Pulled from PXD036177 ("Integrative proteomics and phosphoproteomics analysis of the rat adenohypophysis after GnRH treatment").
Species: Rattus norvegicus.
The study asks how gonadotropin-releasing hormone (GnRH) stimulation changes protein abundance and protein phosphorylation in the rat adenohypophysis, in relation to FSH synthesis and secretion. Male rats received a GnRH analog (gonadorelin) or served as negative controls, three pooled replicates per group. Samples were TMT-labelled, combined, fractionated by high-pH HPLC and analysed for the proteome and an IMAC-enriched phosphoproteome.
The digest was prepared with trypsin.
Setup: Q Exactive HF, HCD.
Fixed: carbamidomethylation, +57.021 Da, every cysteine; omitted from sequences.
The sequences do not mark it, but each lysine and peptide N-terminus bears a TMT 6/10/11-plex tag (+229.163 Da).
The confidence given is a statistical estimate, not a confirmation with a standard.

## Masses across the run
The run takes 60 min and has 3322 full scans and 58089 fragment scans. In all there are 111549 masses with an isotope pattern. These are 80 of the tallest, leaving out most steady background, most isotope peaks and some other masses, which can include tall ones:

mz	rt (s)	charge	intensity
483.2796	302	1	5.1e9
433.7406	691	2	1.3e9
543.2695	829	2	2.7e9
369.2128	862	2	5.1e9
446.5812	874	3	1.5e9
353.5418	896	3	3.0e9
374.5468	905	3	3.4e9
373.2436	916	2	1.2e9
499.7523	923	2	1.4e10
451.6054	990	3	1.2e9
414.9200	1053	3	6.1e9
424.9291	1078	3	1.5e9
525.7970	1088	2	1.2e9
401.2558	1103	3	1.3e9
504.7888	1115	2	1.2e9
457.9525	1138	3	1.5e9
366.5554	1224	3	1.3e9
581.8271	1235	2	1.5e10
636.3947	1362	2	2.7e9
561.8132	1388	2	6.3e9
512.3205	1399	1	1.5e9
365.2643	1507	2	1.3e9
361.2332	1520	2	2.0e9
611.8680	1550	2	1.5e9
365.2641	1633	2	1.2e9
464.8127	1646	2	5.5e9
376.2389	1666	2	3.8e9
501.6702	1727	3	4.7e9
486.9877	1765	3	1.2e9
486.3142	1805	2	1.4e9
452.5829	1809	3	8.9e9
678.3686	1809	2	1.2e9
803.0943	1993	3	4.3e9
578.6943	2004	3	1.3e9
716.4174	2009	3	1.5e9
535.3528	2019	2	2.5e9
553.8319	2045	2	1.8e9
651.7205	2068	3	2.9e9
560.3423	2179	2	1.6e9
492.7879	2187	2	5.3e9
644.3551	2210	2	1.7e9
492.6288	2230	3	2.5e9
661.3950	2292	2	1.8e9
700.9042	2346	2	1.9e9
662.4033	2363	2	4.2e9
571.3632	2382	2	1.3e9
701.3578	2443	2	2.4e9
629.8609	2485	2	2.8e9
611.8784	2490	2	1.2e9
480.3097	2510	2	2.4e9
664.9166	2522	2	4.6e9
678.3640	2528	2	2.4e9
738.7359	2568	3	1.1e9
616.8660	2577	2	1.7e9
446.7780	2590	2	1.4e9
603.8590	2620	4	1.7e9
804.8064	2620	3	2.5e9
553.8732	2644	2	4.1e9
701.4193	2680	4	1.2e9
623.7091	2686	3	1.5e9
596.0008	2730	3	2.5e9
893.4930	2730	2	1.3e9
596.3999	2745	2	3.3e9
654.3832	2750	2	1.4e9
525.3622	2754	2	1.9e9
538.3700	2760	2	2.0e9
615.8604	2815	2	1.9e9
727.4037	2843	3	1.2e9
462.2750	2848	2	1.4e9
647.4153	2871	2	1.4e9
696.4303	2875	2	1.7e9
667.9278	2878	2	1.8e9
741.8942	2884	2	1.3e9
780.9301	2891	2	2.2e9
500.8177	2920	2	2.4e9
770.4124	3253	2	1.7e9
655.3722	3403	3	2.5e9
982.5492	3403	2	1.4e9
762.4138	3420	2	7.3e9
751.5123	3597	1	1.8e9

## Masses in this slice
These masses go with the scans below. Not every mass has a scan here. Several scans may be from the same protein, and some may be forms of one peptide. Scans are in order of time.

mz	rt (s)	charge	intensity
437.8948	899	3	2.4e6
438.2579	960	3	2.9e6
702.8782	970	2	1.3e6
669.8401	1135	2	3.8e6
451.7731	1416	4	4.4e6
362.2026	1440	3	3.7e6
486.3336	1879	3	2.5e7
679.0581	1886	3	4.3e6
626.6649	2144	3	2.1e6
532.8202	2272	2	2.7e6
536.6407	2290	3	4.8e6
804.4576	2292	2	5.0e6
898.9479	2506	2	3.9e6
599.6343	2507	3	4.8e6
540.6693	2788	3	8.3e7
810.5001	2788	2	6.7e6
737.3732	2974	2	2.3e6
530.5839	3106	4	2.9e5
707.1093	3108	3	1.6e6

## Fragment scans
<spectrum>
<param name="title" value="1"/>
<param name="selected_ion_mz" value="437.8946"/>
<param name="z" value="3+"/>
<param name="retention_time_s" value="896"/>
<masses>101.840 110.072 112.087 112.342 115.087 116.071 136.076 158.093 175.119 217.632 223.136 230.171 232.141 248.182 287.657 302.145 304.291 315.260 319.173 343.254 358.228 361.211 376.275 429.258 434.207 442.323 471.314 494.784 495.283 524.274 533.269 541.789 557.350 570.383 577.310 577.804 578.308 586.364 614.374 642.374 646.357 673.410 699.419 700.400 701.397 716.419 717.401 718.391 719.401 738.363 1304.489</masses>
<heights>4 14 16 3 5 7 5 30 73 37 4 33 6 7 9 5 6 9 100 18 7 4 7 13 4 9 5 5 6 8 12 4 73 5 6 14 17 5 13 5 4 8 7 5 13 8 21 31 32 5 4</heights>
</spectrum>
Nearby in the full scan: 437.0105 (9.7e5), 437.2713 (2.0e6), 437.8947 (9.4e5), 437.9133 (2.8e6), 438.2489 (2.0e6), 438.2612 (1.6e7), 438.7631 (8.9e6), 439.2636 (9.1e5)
Candidates:
* MYVDENRR	0.98
Source protein: Brefeldin A-inhibited guanine nucleotide-exchange protein 2 (Arfgef2, Q7TSU1)
Labelled peaks:
112.087,R-NH3 immonium
136.076,Y immonium
158.093,y1-NH3
175.119,y1
223.136,y3 2+
230.171,whole tag
287.657,y4 2+
361.211,b1
524.274,b2
738.363,b4

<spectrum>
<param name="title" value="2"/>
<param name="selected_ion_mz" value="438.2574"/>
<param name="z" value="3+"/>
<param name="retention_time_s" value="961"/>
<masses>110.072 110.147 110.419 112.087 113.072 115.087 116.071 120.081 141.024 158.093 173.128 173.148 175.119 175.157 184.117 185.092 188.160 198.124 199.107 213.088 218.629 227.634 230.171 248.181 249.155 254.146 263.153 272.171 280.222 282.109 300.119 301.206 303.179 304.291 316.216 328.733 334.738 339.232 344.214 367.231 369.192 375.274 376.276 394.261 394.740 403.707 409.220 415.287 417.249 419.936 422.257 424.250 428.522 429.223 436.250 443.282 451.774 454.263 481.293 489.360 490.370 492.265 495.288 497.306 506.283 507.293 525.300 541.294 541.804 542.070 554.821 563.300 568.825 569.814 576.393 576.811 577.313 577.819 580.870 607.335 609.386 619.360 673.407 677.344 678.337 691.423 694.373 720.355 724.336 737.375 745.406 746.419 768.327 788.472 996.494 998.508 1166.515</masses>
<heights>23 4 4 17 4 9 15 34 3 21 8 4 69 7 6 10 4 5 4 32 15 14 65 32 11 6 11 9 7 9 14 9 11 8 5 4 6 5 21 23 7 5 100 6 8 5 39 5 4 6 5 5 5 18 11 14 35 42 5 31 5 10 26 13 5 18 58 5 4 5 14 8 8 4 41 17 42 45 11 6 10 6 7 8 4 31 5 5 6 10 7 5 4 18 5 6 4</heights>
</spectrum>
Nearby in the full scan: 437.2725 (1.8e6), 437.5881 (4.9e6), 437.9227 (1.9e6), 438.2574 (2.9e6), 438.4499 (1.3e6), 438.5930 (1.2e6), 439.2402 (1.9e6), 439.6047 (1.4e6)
Candidates:
* HSAPDSLK	0.90
Source protein: Zinc finger protein 516 (Zfp516, A0ABK0LHI7)
Labelled peaks:
110.072,H immonium
184.117,b1 2+
218.629,b2-H2O 2+
227.634,b2 2+
230.171,whole tag
254.146,b3-H2O 2+
263.153,b3 2+
282.109,int PDS-H2O
300.119,int PDS
339.232,a1
367.231,b1
369.192,b5 2+
376.276,y1
394.740,y5 2+
403.707,b6-H2O 2+
436.250,b2-H2O
454.263,b2
489.360,y2
497.306,a3
507.293,b3-H2O
525.300,b3
576.393,y3
673.407,y4-H2O
691.423,y4
737.375,b5
788.472,y5

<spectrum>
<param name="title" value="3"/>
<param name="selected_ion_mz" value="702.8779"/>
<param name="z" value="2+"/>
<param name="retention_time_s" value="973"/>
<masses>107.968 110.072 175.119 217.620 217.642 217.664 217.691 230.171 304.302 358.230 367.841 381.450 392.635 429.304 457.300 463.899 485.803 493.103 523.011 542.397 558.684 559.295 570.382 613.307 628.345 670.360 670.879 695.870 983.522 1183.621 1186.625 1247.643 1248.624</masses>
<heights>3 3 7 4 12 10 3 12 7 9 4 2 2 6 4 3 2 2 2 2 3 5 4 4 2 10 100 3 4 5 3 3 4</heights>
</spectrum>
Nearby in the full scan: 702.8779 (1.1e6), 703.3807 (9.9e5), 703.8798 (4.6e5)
Candidates:
* QVLM[Oxidation]EQQQR	0.70
* anything else	0.30
Source protein: Intersectin 2 (Itsn2, A0A8I6A8K6), if the peptide is right
Labelled peaks:
175.119,y1
230.171,whole tag
358.230,b1
429.304,a2
457.300,b2
559.295,y4
570.382,b3
670.879,precursor-CH4SO 2+
983.522,y8-CH4SO

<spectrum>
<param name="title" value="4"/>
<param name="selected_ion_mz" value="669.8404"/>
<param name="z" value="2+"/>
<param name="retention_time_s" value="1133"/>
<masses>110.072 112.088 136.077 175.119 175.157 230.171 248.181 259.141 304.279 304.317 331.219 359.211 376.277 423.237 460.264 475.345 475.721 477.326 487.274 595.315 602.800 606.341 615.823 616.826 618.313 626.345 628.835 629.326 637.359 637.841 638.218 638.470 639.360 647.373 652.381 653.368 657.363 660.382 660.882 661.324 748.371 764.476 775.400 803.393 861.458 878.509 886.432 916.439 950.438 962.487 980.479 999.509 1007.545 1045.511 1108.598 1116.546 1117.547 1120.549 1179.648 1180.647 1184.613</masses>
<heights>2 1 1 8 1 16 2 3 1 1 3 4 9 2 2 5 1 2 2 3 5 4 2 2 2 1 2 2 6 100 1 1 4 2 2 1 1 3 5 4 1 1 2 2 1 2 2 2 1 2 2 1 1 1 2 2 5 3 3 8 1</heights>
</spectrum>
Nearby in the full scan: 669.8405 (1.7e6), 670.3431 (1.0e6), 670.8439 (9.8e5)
Candidates:
* EQMGQM[Oxidation]LTR	0.90
Source protein: Glutamine-rich 1 (Qrich1, A0A8I6AW46)
Labelled peaks:
112.088,R-NH3 immonium
175.119,y1
230.171,whole tag
259.141,y2-NH3
331.219,a1
359.211,b1
487.274,b2
618.313,b3
637.841,precursor-CH4SO 2+
661.324,precursor-NH3 2+
775.400,a5
803.393,b5
886.432,b6-CH4SO
950.438,b6
980.479,y8
999.509,b7-CH4SO
1045.511,b7-H2O

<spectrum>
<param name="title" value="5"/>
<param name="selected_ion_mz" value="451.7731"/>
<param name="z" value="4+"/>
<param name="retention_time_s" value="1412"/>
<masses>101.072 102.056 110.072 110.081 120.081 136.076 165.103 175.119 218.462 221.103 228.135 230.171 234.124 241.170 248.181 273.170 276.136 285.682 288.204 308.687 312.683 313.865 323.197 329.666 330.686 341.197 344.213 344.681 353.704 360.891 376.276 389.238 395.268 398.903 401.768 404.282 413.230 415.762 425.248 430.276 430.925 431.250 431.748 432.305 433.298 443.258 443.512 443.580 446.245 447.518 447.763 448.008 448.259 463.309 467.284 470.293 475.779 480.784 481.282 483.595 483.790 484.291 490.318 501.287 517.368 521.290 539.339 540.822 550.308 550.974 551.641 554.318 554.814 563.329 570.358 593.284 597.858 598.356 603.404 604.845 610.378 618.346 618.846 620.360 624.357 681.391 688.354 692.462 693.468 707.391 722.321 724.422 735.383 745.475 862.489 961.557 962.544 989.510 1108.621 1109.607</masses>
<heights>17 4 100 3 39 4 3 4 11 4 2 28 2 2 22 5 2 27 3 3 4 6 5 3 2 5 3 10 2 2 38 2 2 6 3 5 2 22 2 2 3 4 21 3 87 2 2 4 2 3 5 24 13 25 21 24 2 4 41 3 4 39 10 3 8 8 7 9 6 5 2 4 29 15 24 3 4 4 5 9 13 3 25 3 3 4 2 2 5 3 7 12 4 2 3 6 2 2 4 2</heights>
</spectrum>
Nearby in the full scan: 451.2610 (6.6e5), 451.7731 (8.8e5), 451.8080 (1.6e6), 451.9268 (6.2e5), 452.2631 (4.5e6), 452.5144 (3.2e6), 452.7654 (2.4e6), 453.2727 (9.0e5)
Candidates:
* KENHLNFSK	0.99
Source protein: Intersectin 2 (Itsn2, A0A8I6A8K6)
Labelled peaks:
102.056,E immonium
110.072,H immonium
120.081,F immonium
230.171,whole tag
323.197,b4 3+
353.704,y4-H2O 2+
360.891,b5 3+
376.276,y1
398.903,b6 3+
415.762,b3 2+
447.518,precursor-NH3 4+
463.309,y2
475.779,b4-NH3 2+
484.291,b4 2+
597.858,b6 2+
598.356,b6 2+ M+1
610.378,y3
707.391,y4-NH3
724.422,y4

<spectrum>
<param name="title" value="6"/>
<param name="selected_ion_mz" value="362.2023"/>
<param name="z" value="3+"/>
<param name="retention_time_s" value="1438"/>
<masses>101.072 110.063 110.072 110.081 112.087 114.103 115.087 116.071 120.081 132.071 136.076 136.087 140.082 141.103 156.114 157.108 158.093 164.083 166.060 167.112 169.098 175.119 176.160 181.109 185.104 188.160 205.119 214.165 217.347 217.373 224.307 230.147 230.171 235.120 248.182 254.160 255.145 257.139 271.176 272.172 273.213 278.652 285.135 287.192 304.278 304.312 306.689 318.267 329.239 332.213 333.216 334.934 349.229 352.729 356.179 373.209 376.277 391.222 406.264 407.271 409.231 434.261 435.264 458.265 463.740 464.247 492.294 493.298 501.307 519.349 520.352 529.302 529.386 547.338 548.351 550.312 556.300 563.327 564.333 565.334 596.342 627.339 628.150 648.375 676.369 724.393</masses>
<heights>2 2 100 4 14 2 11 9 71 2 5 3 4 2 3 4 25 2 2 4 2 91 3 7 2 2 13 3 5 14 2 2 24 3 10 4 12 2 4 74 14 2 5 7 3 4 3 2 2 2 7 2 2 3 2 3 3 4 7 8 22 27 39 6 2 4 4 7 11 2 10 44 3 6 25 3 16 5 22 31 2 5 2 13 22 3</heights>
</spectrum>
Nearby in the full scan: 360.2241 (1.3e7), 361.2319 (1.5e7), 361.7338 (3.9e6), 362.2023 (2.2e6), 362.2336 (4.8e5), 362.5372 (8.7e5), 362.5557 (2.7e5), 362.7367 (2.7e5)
Candidates:
* MPAFHPR	0.99
Source protein: Zinc finger protein 516 (Zfp516, A0ABK0LHI7)
Labelled peaks:
110.072,H immonium
112.087,R-NH3 immonium
120.081,F immonium
141.103,int PA-CO
157.108,y1-H2O
158.093,y1-NH3
169.098,int PA
175.119,y1
205.119,y3 2+
230.171,whole tag
235.120,int HP
254.160,y2-H2O
255.145,y2-NH3
257.139,int FH-CO
272.172,y2
278.652,y4 2+
285.135,int FH
333.216,a1
391.222,y3-H2O
409.231,y3
458.265,b2
501.307,a3
529.302,b3
556.300,y4
627.339,y5
648.375,a4
676.369,b4
724.393,y6

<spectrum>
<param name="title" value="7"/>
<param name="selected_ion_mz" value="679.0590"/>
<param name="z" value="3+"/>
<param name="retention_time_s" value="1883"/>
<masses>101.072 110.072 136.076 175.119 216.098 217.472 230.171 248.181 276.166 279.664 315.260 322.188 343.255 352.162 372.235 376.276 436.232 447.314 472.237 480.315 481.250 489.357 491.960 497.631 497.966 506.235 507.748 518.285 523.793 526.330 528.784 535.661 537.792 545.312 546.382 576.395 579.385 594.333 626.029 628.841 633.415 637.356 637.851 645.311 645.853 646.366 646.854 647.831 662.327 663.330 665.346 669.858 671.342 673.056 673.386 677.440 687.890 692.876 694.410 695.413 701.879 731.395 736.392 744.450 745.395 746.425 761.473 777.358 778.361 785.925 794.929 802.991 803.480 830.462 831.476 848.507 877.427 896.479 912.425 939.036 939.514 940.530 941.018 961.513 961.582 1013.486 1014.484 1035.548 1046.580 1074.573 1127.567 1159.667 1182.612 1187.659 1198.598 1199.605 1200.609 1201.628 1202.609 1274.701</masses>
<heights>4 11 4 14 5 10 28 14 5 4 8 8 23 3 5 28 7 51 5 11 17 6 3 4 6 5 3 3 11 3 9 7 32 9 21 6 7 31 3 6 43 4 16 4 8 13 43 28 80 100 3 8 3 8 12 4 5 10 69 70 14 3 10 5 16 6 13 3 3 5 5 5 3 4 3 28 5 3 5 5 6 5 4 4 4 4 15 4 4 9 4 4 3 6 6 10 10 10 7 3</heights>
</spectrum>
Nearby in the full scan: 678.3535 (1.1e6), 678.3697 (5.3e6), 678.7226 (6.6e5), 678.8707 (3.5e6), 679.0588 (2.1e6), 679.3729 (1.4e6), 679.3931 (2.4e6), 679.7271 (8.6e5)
Candidates:
* RGN[Deamidated]NTTSLLSQSVAK	0.85
* RGNN[Deamidated]TTSLLSQSVAK	0.10
The peaks do not settle the modification site.
Source protein: Cytochrome b-c1 complex subunit 2, mitochondrial (Uqcrc2, P32551)
Labelled peaks for the first candidate:
101.072,Q immonium
230.171,whole tag
279.664,b3 2+
372.235,y5-H2O 2+
376.276,y1
447.314,y2
481.250,b7 2+
528.784,b8-H2O 2+
537.792,b8 2+
546.382,y3
594.333,b9 2+
628.841,b10-H2O 2+
633.415,y4
637.851,b10 2+
673.056,precursor-H2O 3+
673.386,precursor-NH3 3+
692.876,b11-H2O 2+
701.879,b11 2+
736.392,b12-H2O 2+
744.450,y5-NH3
745.395,b12 2+
761.473,y5
785.925,b13-H2O 2+
794.929,b13 2+
831.476,y6-NH3
848.507,y6
961.582,y7
1046.580,a8
1074.573,b8
1159.667,a9
1187.659,b9
1274.701,b10

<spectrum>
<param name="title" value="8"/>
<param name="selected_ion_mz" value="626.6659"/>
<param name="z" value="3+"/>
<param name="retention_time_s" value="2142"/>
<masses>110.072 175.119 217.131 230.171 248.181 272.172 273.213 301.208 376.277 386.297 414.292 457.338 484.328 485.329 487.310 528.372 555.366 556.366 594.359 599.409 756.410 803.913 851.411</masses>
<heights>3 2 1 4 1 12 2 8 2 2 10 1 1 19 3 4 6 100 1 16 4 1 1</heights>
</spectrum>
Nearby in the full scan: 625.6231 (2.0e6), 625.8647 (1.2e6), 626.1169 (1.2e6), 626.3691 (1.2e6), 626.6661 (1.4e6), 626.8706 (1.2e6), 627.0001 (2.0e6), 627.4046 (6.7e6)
Candidates:
* ASVPGDPMLSGHLDPR	0.75
* anything else	0.25
Source protein: Zinc finger protein 516 (Zfp516, A0ABK0LHI7), if the peptide is right
Labelled peaks:
110.072,H immonium
175.119,y1
230.171,whole tag
272.172,y2
273.213,a1
301.208,b1
487.310,b3
756.410,b6
803.913,b14 2+

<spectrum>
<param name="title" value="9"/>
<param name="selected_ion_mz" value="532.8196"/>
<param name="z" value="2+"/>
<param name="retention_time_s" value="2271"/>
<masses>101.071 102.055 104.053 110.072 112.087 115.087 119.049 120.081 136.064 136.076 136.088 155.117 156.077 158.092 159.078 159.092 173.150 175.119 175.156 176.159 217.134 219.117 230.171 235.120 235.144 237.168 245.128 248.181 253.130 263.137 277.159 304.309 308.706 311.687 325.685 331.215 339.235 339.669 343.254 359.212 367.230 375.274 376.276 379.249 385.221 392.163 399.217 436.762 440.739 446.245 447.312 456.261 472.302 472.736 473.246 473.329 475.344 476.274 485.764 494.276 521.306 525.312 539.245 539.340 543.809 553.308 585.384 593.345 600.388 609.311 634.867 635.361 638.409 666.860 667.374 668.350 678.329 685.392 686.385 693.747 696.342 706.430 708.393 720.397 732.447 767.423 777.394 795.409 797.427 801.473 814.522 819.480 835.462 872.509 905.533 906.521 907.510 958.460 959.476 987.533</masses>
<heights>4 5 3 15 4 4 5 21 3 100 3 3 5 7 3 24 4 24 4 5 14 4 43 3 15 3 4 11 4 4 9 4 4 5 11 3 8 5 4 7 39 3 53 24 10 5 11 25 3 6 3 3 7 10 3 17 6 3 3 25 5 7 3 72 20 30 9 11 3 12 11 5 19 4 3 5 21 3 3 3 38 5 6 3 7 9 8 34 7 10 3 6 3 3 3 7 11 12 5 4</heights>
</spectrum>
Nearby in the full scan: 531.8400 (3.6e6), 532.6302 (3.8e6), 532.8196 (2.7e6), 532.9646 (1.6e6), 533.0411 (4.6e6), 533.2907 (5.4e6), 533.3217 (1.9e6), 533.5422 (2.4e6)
Candidates:
* ELIFSAR	0.90
Source protein: Methylglutaconyl-CoA hydratase, mitochondrial (Auh, F1LU71)
Labelled peaks:
102.055,E immonium
112.087,R-NH3 immonium
120.081,F immonium
158.092,y1-NH3
175.119,y1
230.171,whole tag
331.215,a1
359.212,b1
472.302,b2
585.384,b3
593.345,y5
706.430,y6
732.447,b4
801.473,b5-H2O
819.480,b5
872.509,b6-H2O

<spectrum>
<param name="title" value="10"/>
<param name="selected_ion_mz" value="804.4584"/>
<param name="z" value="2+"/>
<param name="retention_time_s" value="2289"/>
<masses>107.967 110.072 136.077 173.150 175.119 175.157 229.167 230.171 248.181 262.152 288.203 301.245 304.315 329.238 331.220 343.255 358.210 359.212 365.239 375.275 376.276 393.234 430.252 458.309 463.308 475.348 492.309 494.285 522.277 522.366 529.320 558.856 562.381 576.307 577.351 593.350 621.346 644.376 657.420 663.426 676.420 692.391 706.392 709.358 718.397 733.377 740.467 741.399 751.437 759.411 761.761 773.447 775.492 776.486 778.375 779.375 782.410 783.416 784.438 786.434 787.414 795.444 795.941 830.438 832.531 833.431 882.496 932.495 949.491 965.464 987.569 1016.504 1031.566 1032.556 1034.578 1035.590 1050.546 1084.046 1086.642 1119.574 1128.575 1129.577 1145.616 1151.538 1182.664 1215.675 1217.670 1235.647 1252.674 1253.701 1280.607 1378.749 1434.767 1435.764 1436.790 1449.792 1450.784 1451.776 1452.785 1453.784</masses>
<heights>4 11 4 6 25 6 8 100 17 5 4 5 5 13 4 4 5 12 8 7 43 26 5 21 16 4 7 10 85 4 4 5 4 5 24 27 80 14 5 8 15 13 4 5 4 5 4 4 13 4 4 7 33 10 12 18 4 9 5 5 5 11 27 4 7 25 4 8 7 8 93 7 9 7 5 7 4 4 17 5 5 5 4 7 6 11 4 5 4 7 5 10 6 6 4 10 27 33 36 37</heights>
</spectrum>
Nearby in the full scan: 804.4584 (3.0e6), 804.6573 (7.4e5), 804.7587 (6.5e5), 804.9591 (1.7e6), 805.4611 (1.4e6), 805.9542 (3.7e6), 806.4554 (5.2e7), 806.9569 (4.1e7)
Candidates:
* YEVPDVVNSK	0.99
Source protein: Glucosidase, alpha; neutral C (Ganc, D4A7G5)
Labelled peaks:
136.077,Y immonium
230.171,whole tag
365.239,a1
376.276,y1
393.234,b1
463.308,y2
494.285,y7 2+
522.277,b2
577.351,y3
593.350,a3
621.346,b3
676.420,y4
718.397,b4
775.492,y5
795.444,precursor-H2O 2+
795.941,precursor-NH3 2+
833.431,b5
932.495,b6
987.569,y7
1031.566,b7
1086.642,y8
1128.575,b8-NH3
1129.577,b8-NH3 M+1
1145.616,b8
1215.675,y9

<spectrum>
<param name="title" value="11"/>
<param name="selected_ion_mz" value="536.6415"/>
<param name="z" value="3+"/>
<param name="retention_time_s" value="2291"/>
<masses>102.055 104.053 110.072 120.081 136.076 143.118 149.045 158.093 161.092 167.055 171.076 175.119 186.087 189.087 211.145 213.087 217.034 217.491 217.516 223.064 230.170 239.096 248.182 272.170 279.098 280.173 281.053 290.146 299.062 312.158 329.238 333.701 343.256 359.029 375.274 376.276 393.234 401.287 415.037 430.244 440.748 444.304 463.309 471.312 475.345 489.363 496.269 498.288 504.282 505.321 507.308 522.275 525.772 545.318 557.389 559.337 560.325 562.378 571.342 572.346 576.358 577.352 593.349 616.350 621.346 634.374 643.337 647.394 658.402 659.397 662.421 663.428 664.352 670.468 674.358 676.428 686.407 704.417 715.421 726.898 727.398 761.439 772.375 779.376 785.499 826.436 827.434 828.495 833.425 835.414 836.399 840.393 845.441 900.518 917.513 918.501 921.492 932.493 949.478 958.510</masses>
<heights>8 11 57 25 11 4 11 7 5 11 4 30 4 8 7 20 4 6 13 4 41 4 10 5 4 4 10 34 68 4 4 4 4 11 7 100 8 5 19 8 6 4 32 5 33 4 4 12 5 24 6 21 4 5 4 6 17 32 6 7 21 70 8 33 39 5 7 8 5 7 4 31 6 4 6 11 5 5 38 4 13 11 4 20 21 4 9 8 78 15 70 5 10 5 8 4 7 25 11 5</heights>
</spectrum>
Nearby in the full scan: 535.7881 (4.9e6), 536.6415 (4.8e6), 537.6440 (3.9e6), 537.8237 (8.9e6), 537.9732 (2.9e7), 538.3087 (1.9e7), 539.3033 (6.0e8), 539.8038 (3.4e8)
Same neutral mass as scan 10, at another charge and at about the same time. Shared peaks include that scan's b1, b2, b3, b5, b6, y1, y2 and y3.
Candidates:
* YEVPDVVNSK	0.99
Source protein: Glucosidase, alpha; neutral C (Ganc, D4A7G5)
Labelled peaks:
102.055,E immonium
136.076,Y immonium
230.170,whole tag
280.173,y3-H2O 2+
312.158,int VPD
376.276,y1
393.234,b1
463.309,y2
522.275,b2
559.337,y3-H2O
560.325,y3-NH3
577.352,y3
593.349,a3
621.346,b3
659.397,y4-NH3
833.425,b5
932.493,b6

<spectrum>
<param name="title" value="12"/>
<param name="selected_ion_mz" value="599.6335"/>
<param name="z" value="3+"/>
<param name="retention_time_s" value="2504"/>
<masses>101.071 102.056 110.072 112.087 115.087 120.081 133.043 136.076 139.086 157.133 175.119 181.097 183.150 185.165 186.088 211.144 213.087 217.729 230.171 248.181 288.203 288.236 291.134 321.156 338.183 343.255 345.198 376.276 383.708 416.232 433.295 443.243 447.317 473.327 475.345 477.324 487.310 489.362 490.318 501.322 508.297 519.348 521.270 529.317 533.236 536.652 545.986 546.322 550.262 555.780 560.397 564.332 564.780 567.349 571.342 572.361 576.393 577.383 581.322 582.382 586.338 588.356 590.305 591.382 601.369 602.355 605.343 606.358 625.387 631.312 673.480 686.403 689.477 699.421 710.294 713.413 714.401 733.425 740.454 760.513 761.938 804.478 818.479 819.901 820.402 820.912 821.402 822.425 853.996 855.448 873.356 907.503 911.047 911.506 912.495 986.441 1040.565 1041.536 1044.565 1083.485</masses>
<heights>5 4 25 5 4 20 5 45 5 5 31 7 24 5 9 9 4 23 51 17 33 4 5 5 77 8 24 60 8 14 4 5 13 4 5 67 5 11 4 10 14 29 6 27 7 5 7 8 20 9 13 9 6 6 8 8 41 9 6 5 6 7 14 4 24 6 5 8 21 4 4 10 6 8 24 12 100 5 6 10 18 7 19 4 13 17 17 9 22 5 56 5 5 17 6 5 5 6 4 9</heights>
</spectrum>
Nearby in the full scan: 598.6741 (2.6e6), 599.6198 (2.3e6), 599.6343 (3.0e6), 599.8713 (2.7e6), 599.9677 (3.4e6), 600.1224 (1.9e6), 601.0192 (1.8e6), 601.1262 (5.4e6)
Candidates:
* N[Deamidated]ALANPLYCPDYR	0.99
Source protein: Cytochrome b-c1 complex subunit 2, mitochondrial (Uqcrc2, P32551)
Labelled peaks:
112.087,R-NH3 immonium
133.043,C(cam) immonium
136.076,Y immonium
175.119,y1
230.171,whole tag
321.156,y2-NH3
338.183,y2
345.198,b1
416.232,b2
501.322,a3
529.317,b3
533.236,y4-NH3
550.262,y4
686.403,a5
710.294,y5
714.401,b5
873.356,y6
907.503,b7-NH3
986.441,y7
1083.485,y8

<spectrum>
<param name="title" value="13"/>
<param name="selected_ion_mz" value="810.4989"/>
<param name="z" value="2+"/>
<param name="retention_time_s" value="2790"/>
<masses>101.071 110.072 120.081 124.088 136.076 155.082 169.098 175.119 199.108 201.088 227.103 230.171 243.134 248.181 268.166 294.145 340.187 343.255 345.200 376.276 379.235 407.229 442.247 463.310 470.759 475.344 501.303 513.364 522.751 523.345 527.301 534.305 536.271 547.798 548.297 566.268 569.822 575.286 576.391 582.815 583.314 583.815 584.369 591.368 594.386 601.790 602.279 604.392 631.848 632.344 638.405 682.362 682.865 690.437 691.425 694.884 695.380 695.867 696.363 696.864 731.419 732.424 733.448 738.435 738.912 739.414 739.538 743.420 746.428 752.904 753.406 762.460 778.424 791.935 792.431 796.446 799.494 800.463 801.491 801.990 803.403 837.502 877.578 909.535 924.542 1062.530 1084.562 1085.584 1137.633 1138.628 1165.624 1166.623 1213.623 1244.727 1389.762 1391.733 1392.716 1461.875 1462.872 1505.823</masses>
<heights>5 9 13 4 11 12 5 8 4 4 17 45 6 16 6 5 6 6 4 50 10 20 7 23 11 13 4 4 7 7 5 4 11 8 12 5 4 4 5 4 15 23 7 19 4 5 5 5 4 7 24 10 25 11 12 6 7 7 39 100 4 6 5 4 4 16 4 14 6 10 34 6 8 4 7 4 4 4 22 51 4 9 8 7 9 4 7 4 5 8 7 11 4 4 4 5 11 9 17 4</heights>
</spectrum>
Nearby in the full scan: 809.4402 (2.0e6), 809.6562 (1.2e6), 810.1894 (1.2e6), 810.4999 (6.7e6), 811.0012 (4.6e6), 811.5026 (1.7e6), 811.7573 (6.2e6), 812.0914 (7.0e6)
Candidates:
* DRLEGLLAFK	0.95
Source protein: Methylglutaconyl-CoA hydratase, mitochondrial (Auh, F1LU71)
Labelled peaks:
120.081,F immonium
230.171,whole tag
345.200,b1
376.276,y1
501.303,b2
523.345,y2
594.386,y3
638.405,y9 2+
690.437,y4-NH3
743.420,b4
800.463,b5
801.491,precursor-H2O 2+
801.990,precursor-NH3 2+
877.578,y6
1244.727,b9

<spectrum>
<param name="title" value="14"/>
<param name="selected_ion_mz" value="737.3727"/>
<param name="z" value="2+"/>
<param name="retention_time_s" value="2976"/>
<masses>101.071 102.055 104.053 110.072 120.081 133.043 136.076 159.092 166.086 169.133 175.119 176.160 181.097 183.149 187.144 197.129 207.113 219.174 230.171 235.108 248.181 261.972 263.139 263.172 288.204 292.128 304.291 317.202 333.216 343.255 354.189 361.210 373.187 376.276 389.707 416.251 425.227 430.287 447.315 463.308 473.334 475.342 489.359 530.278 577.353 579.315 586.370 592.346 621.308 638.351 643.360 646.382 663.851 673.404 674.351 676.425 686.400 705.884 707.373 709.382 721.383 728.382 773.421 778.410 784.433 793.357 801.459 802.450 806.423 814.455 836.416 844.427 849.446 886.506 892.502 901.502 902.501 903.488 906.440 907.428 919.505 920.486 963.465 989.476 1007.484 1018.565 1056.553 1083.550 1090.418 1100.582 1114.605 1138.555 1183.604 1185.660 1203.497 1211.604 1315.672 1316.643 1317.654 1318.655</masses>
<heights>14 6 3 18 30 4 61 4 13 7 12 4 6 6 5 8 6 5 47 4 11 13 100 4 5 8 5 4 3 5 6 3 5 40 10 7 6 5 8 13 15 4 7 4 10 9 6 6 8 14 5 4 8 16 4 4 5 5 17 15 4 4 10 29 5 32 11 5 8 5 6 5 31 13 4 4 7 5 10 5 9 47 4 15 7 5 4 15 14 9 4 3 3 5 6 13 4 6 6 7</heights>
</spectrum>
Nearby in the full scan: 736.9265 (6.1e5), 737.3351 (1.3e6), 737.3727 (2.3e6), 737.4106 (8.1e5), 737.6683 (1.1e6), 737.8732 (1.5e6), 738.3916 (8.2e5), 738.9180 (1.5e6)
Candidates:
* WYQAAAYQPF	0.99
Source protein: Glucosidase, alpha; neutral C (Ganc, D4A7G5)
Labelled peaks:
101.071,Q immonium
120.081,F immonium
136.076,Y immonium
159.092,W immonium
166.086,y1
230.171,whole tag
263.139,y2
373.187,y3-H2O
416.251,b1
579.315,b2
707.373,b3
778.410,b4
849.446,b5
920.486,b6
1083.550,b7
1183.604,a8
1211.604,b8

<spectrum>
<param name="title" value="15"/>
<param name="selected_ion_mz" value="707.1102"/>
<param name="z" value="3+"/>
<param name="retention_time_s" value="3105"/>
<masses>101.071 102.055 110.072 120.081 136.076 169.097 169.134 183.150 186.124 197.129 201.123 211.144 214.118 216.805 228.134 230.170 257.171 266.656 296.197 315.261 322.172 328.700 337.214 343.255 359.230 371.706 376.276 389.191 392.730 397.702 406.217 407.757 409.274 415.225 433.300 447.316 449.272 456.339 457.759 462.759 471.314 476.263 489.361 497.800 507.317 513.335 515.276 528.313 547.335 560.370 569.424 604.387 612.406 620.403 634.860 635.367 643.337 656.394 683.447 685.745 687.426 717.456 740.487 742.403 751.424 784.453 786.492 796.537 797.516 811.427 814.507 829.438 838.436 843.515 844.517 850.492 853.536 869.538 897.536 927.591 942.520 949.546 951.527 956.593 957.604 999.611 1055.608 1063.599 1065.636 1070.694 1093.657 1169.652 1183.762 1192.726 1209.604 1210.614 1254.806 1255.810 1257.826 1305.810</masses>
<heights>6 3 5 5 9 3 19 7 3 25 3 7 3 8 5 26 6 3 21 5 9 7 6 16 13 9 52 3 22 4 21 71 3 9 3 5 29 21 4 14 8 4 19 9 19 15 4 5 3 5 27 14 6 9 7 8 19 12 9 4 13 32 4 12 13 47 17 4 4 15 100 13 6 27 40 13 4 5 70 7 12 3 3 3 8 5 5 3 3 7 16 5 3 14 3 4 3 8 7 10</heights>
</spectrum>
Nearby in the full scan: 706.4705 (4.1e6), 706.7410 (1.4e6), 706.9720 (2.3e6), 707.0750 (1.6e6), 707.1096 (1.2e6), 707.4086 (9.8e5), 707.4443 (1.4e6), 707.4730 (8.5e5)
Candidates:
* LQGQQLPVVLPPIMK	0.99
Source protein: Intersectin 2 (Itsn2, A0A8I6A8K6)
Labelled peaks:
101.071,Q immonium
230.170,whole tag
296.197,int PVV
315.261,a1
343.255,b1
359.230,y4 2+
376.276,y1
407.757,y5 2+
471.314,b2
507.317,y2
620.403,y3
656.394,b4
717.456,y4
784.453,b5
814.507,y5
869.538,a6
897.536,b6
927.591,y6
1093.657,b8
1192.726,b9
1305.810,b10

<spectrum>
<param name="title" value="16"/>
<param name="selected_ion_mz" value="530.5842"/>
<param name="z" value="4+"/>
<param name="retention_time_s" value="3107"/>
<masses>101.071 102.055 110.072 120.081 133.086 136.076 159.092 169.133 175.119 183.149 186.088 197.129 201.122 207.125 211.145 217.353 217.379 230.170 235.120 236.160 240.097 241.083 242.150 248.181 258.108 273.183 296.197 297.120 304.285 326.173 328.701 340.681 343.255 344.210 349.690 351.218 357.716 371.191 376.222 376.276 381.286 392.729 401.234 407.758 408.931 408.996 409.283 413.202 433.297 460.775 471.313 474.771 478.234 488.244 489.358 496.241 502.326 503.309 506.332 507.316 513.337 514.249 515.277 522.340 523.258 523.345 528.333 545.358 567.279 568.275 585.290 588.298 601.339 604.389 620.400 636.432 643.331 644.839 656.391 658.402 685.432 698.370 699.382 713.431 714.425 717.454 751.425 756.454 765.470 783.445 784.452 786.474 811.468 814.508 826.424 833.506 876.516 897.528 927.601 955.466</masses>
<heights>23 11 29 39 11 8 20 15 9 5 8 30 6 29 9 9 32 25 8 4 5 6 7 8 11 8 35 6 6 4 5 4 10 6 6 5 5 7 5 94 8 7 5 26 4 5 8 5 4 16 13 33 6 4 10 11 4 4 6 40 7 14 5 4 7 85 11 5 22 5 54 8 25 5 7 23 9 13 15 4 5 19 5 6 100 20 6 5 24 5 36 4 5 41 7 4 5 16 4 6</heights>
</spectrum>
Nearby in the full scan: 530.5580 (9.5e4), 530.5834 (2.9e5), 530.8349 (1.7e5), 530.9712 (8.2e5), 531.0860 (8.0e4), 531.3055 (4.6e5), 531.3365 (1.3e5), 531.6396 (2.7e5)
Same neutral mass as scan 15, in a different charge state and at about the same time. Shared peaks include scan 15's b5, b6, y1, y2, y3, y4, y5 and y5 2+.
Candidates:
* LQGQQLPVVLPPIMK	0.99
Source protein: Intersectin 2 (Itsn2, A0A8I6A8K6)
Labelled peaks:
101.071,Q immonium
230.170,whole tag
296.197,int PVV
343.255,b1
376.276,y1
407.758,y5 2+
409.283,int LPVV
471.313,b2
506.332,int PVVLP
507.316,y2
528.333,b3
620.400,y3
656.391,b4
717.454,y4
756.454,a5
784.452,b5
814.508,y5
897.528,b6

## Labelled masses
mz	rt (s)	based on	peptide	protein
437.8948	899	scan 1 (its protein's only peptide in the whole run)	MYVDENRR	Arfgef2 (rests on one peptide)
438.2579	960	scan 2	HSAPDSLK	Zfp516
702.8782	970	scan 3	QVLM[Oxidation]EQQQR (uncertain)	Itsn2, if the peptide is right
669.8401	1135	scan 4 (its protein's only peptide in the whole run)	EQMGQM[Oxidation]LTR	Qrich1 (rests on one peptide)
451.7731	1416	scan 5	KENHLNFSK	Itsn2
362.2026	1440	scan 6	MPAFHPR	Zfp516
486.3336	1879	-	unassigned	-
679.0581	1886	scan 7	RGN[Deamidated]NTTSLLSQSVAK (site uncertain)	Uqcrc2
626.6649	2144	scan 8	ASVPGDPMLSGHLDPR (uncertain)	Zfp516, if the peptide is right
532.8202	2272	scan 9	ELIFSAR	Auh
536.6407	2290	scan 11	YEVPDVVNSK	Ganc
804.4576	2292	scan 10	YEVPDVVNSK	Ganc
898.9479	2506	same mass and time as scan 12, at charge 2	N[Deamidated]ALANPLYCPDYR	Uqcrc2
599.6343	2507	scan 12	N[Deamidated]ALANPLYCPDYR	Uqcrc2
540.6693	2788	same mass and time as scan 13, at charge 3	DRLEGLLAFK	Auh
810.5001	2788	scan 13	DRLEGLLAFK	Auh
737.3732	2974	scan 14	WYQAAAYQPF	Ganc
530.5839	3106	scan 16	LQGQQLPVVLPPIMK	Itsn2
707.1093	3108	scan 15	LQGQQLPVVLPPIMK	Itsn2

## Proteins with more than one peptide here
- Scans 2 and 6: 2 peptides of Zinc finger protein 516 (Zfp516, A0ABK0LHI7). These scans cover residues 663-669 and 960-967 of its 1213 residues. Scan 8 may belong here too.
- Scans 5, 15 and 16: 2 peptides of Intersectin 2 (Itsn2, A0A8I6A8K6). These scans cover residues 90-104 and 932-940 of its 1716 residues. Scan 3 may belong here too.
- Scans 7 and 12: 2 peptides of Cytochrome b-c1 complex subunit 2, mitochondrial (Uqcrc2, P32551). These scans cover residues 183-195 and 300-314 of its 452 residues.
- Scans 9 and 13: 2 peptides of Methylglutaconyl-CoA hydratase, mitochondrial (Auh, F1LU71). These scans cover residues 211-217 and 296-305 of its 315 residues.
- Scans 10, 11 and 14: 2 peptides of Glucosidase, alpha; neutral C (Ganc, D4A7G5). These scans cover residues 96-105 and 631-640 of its 913 residues.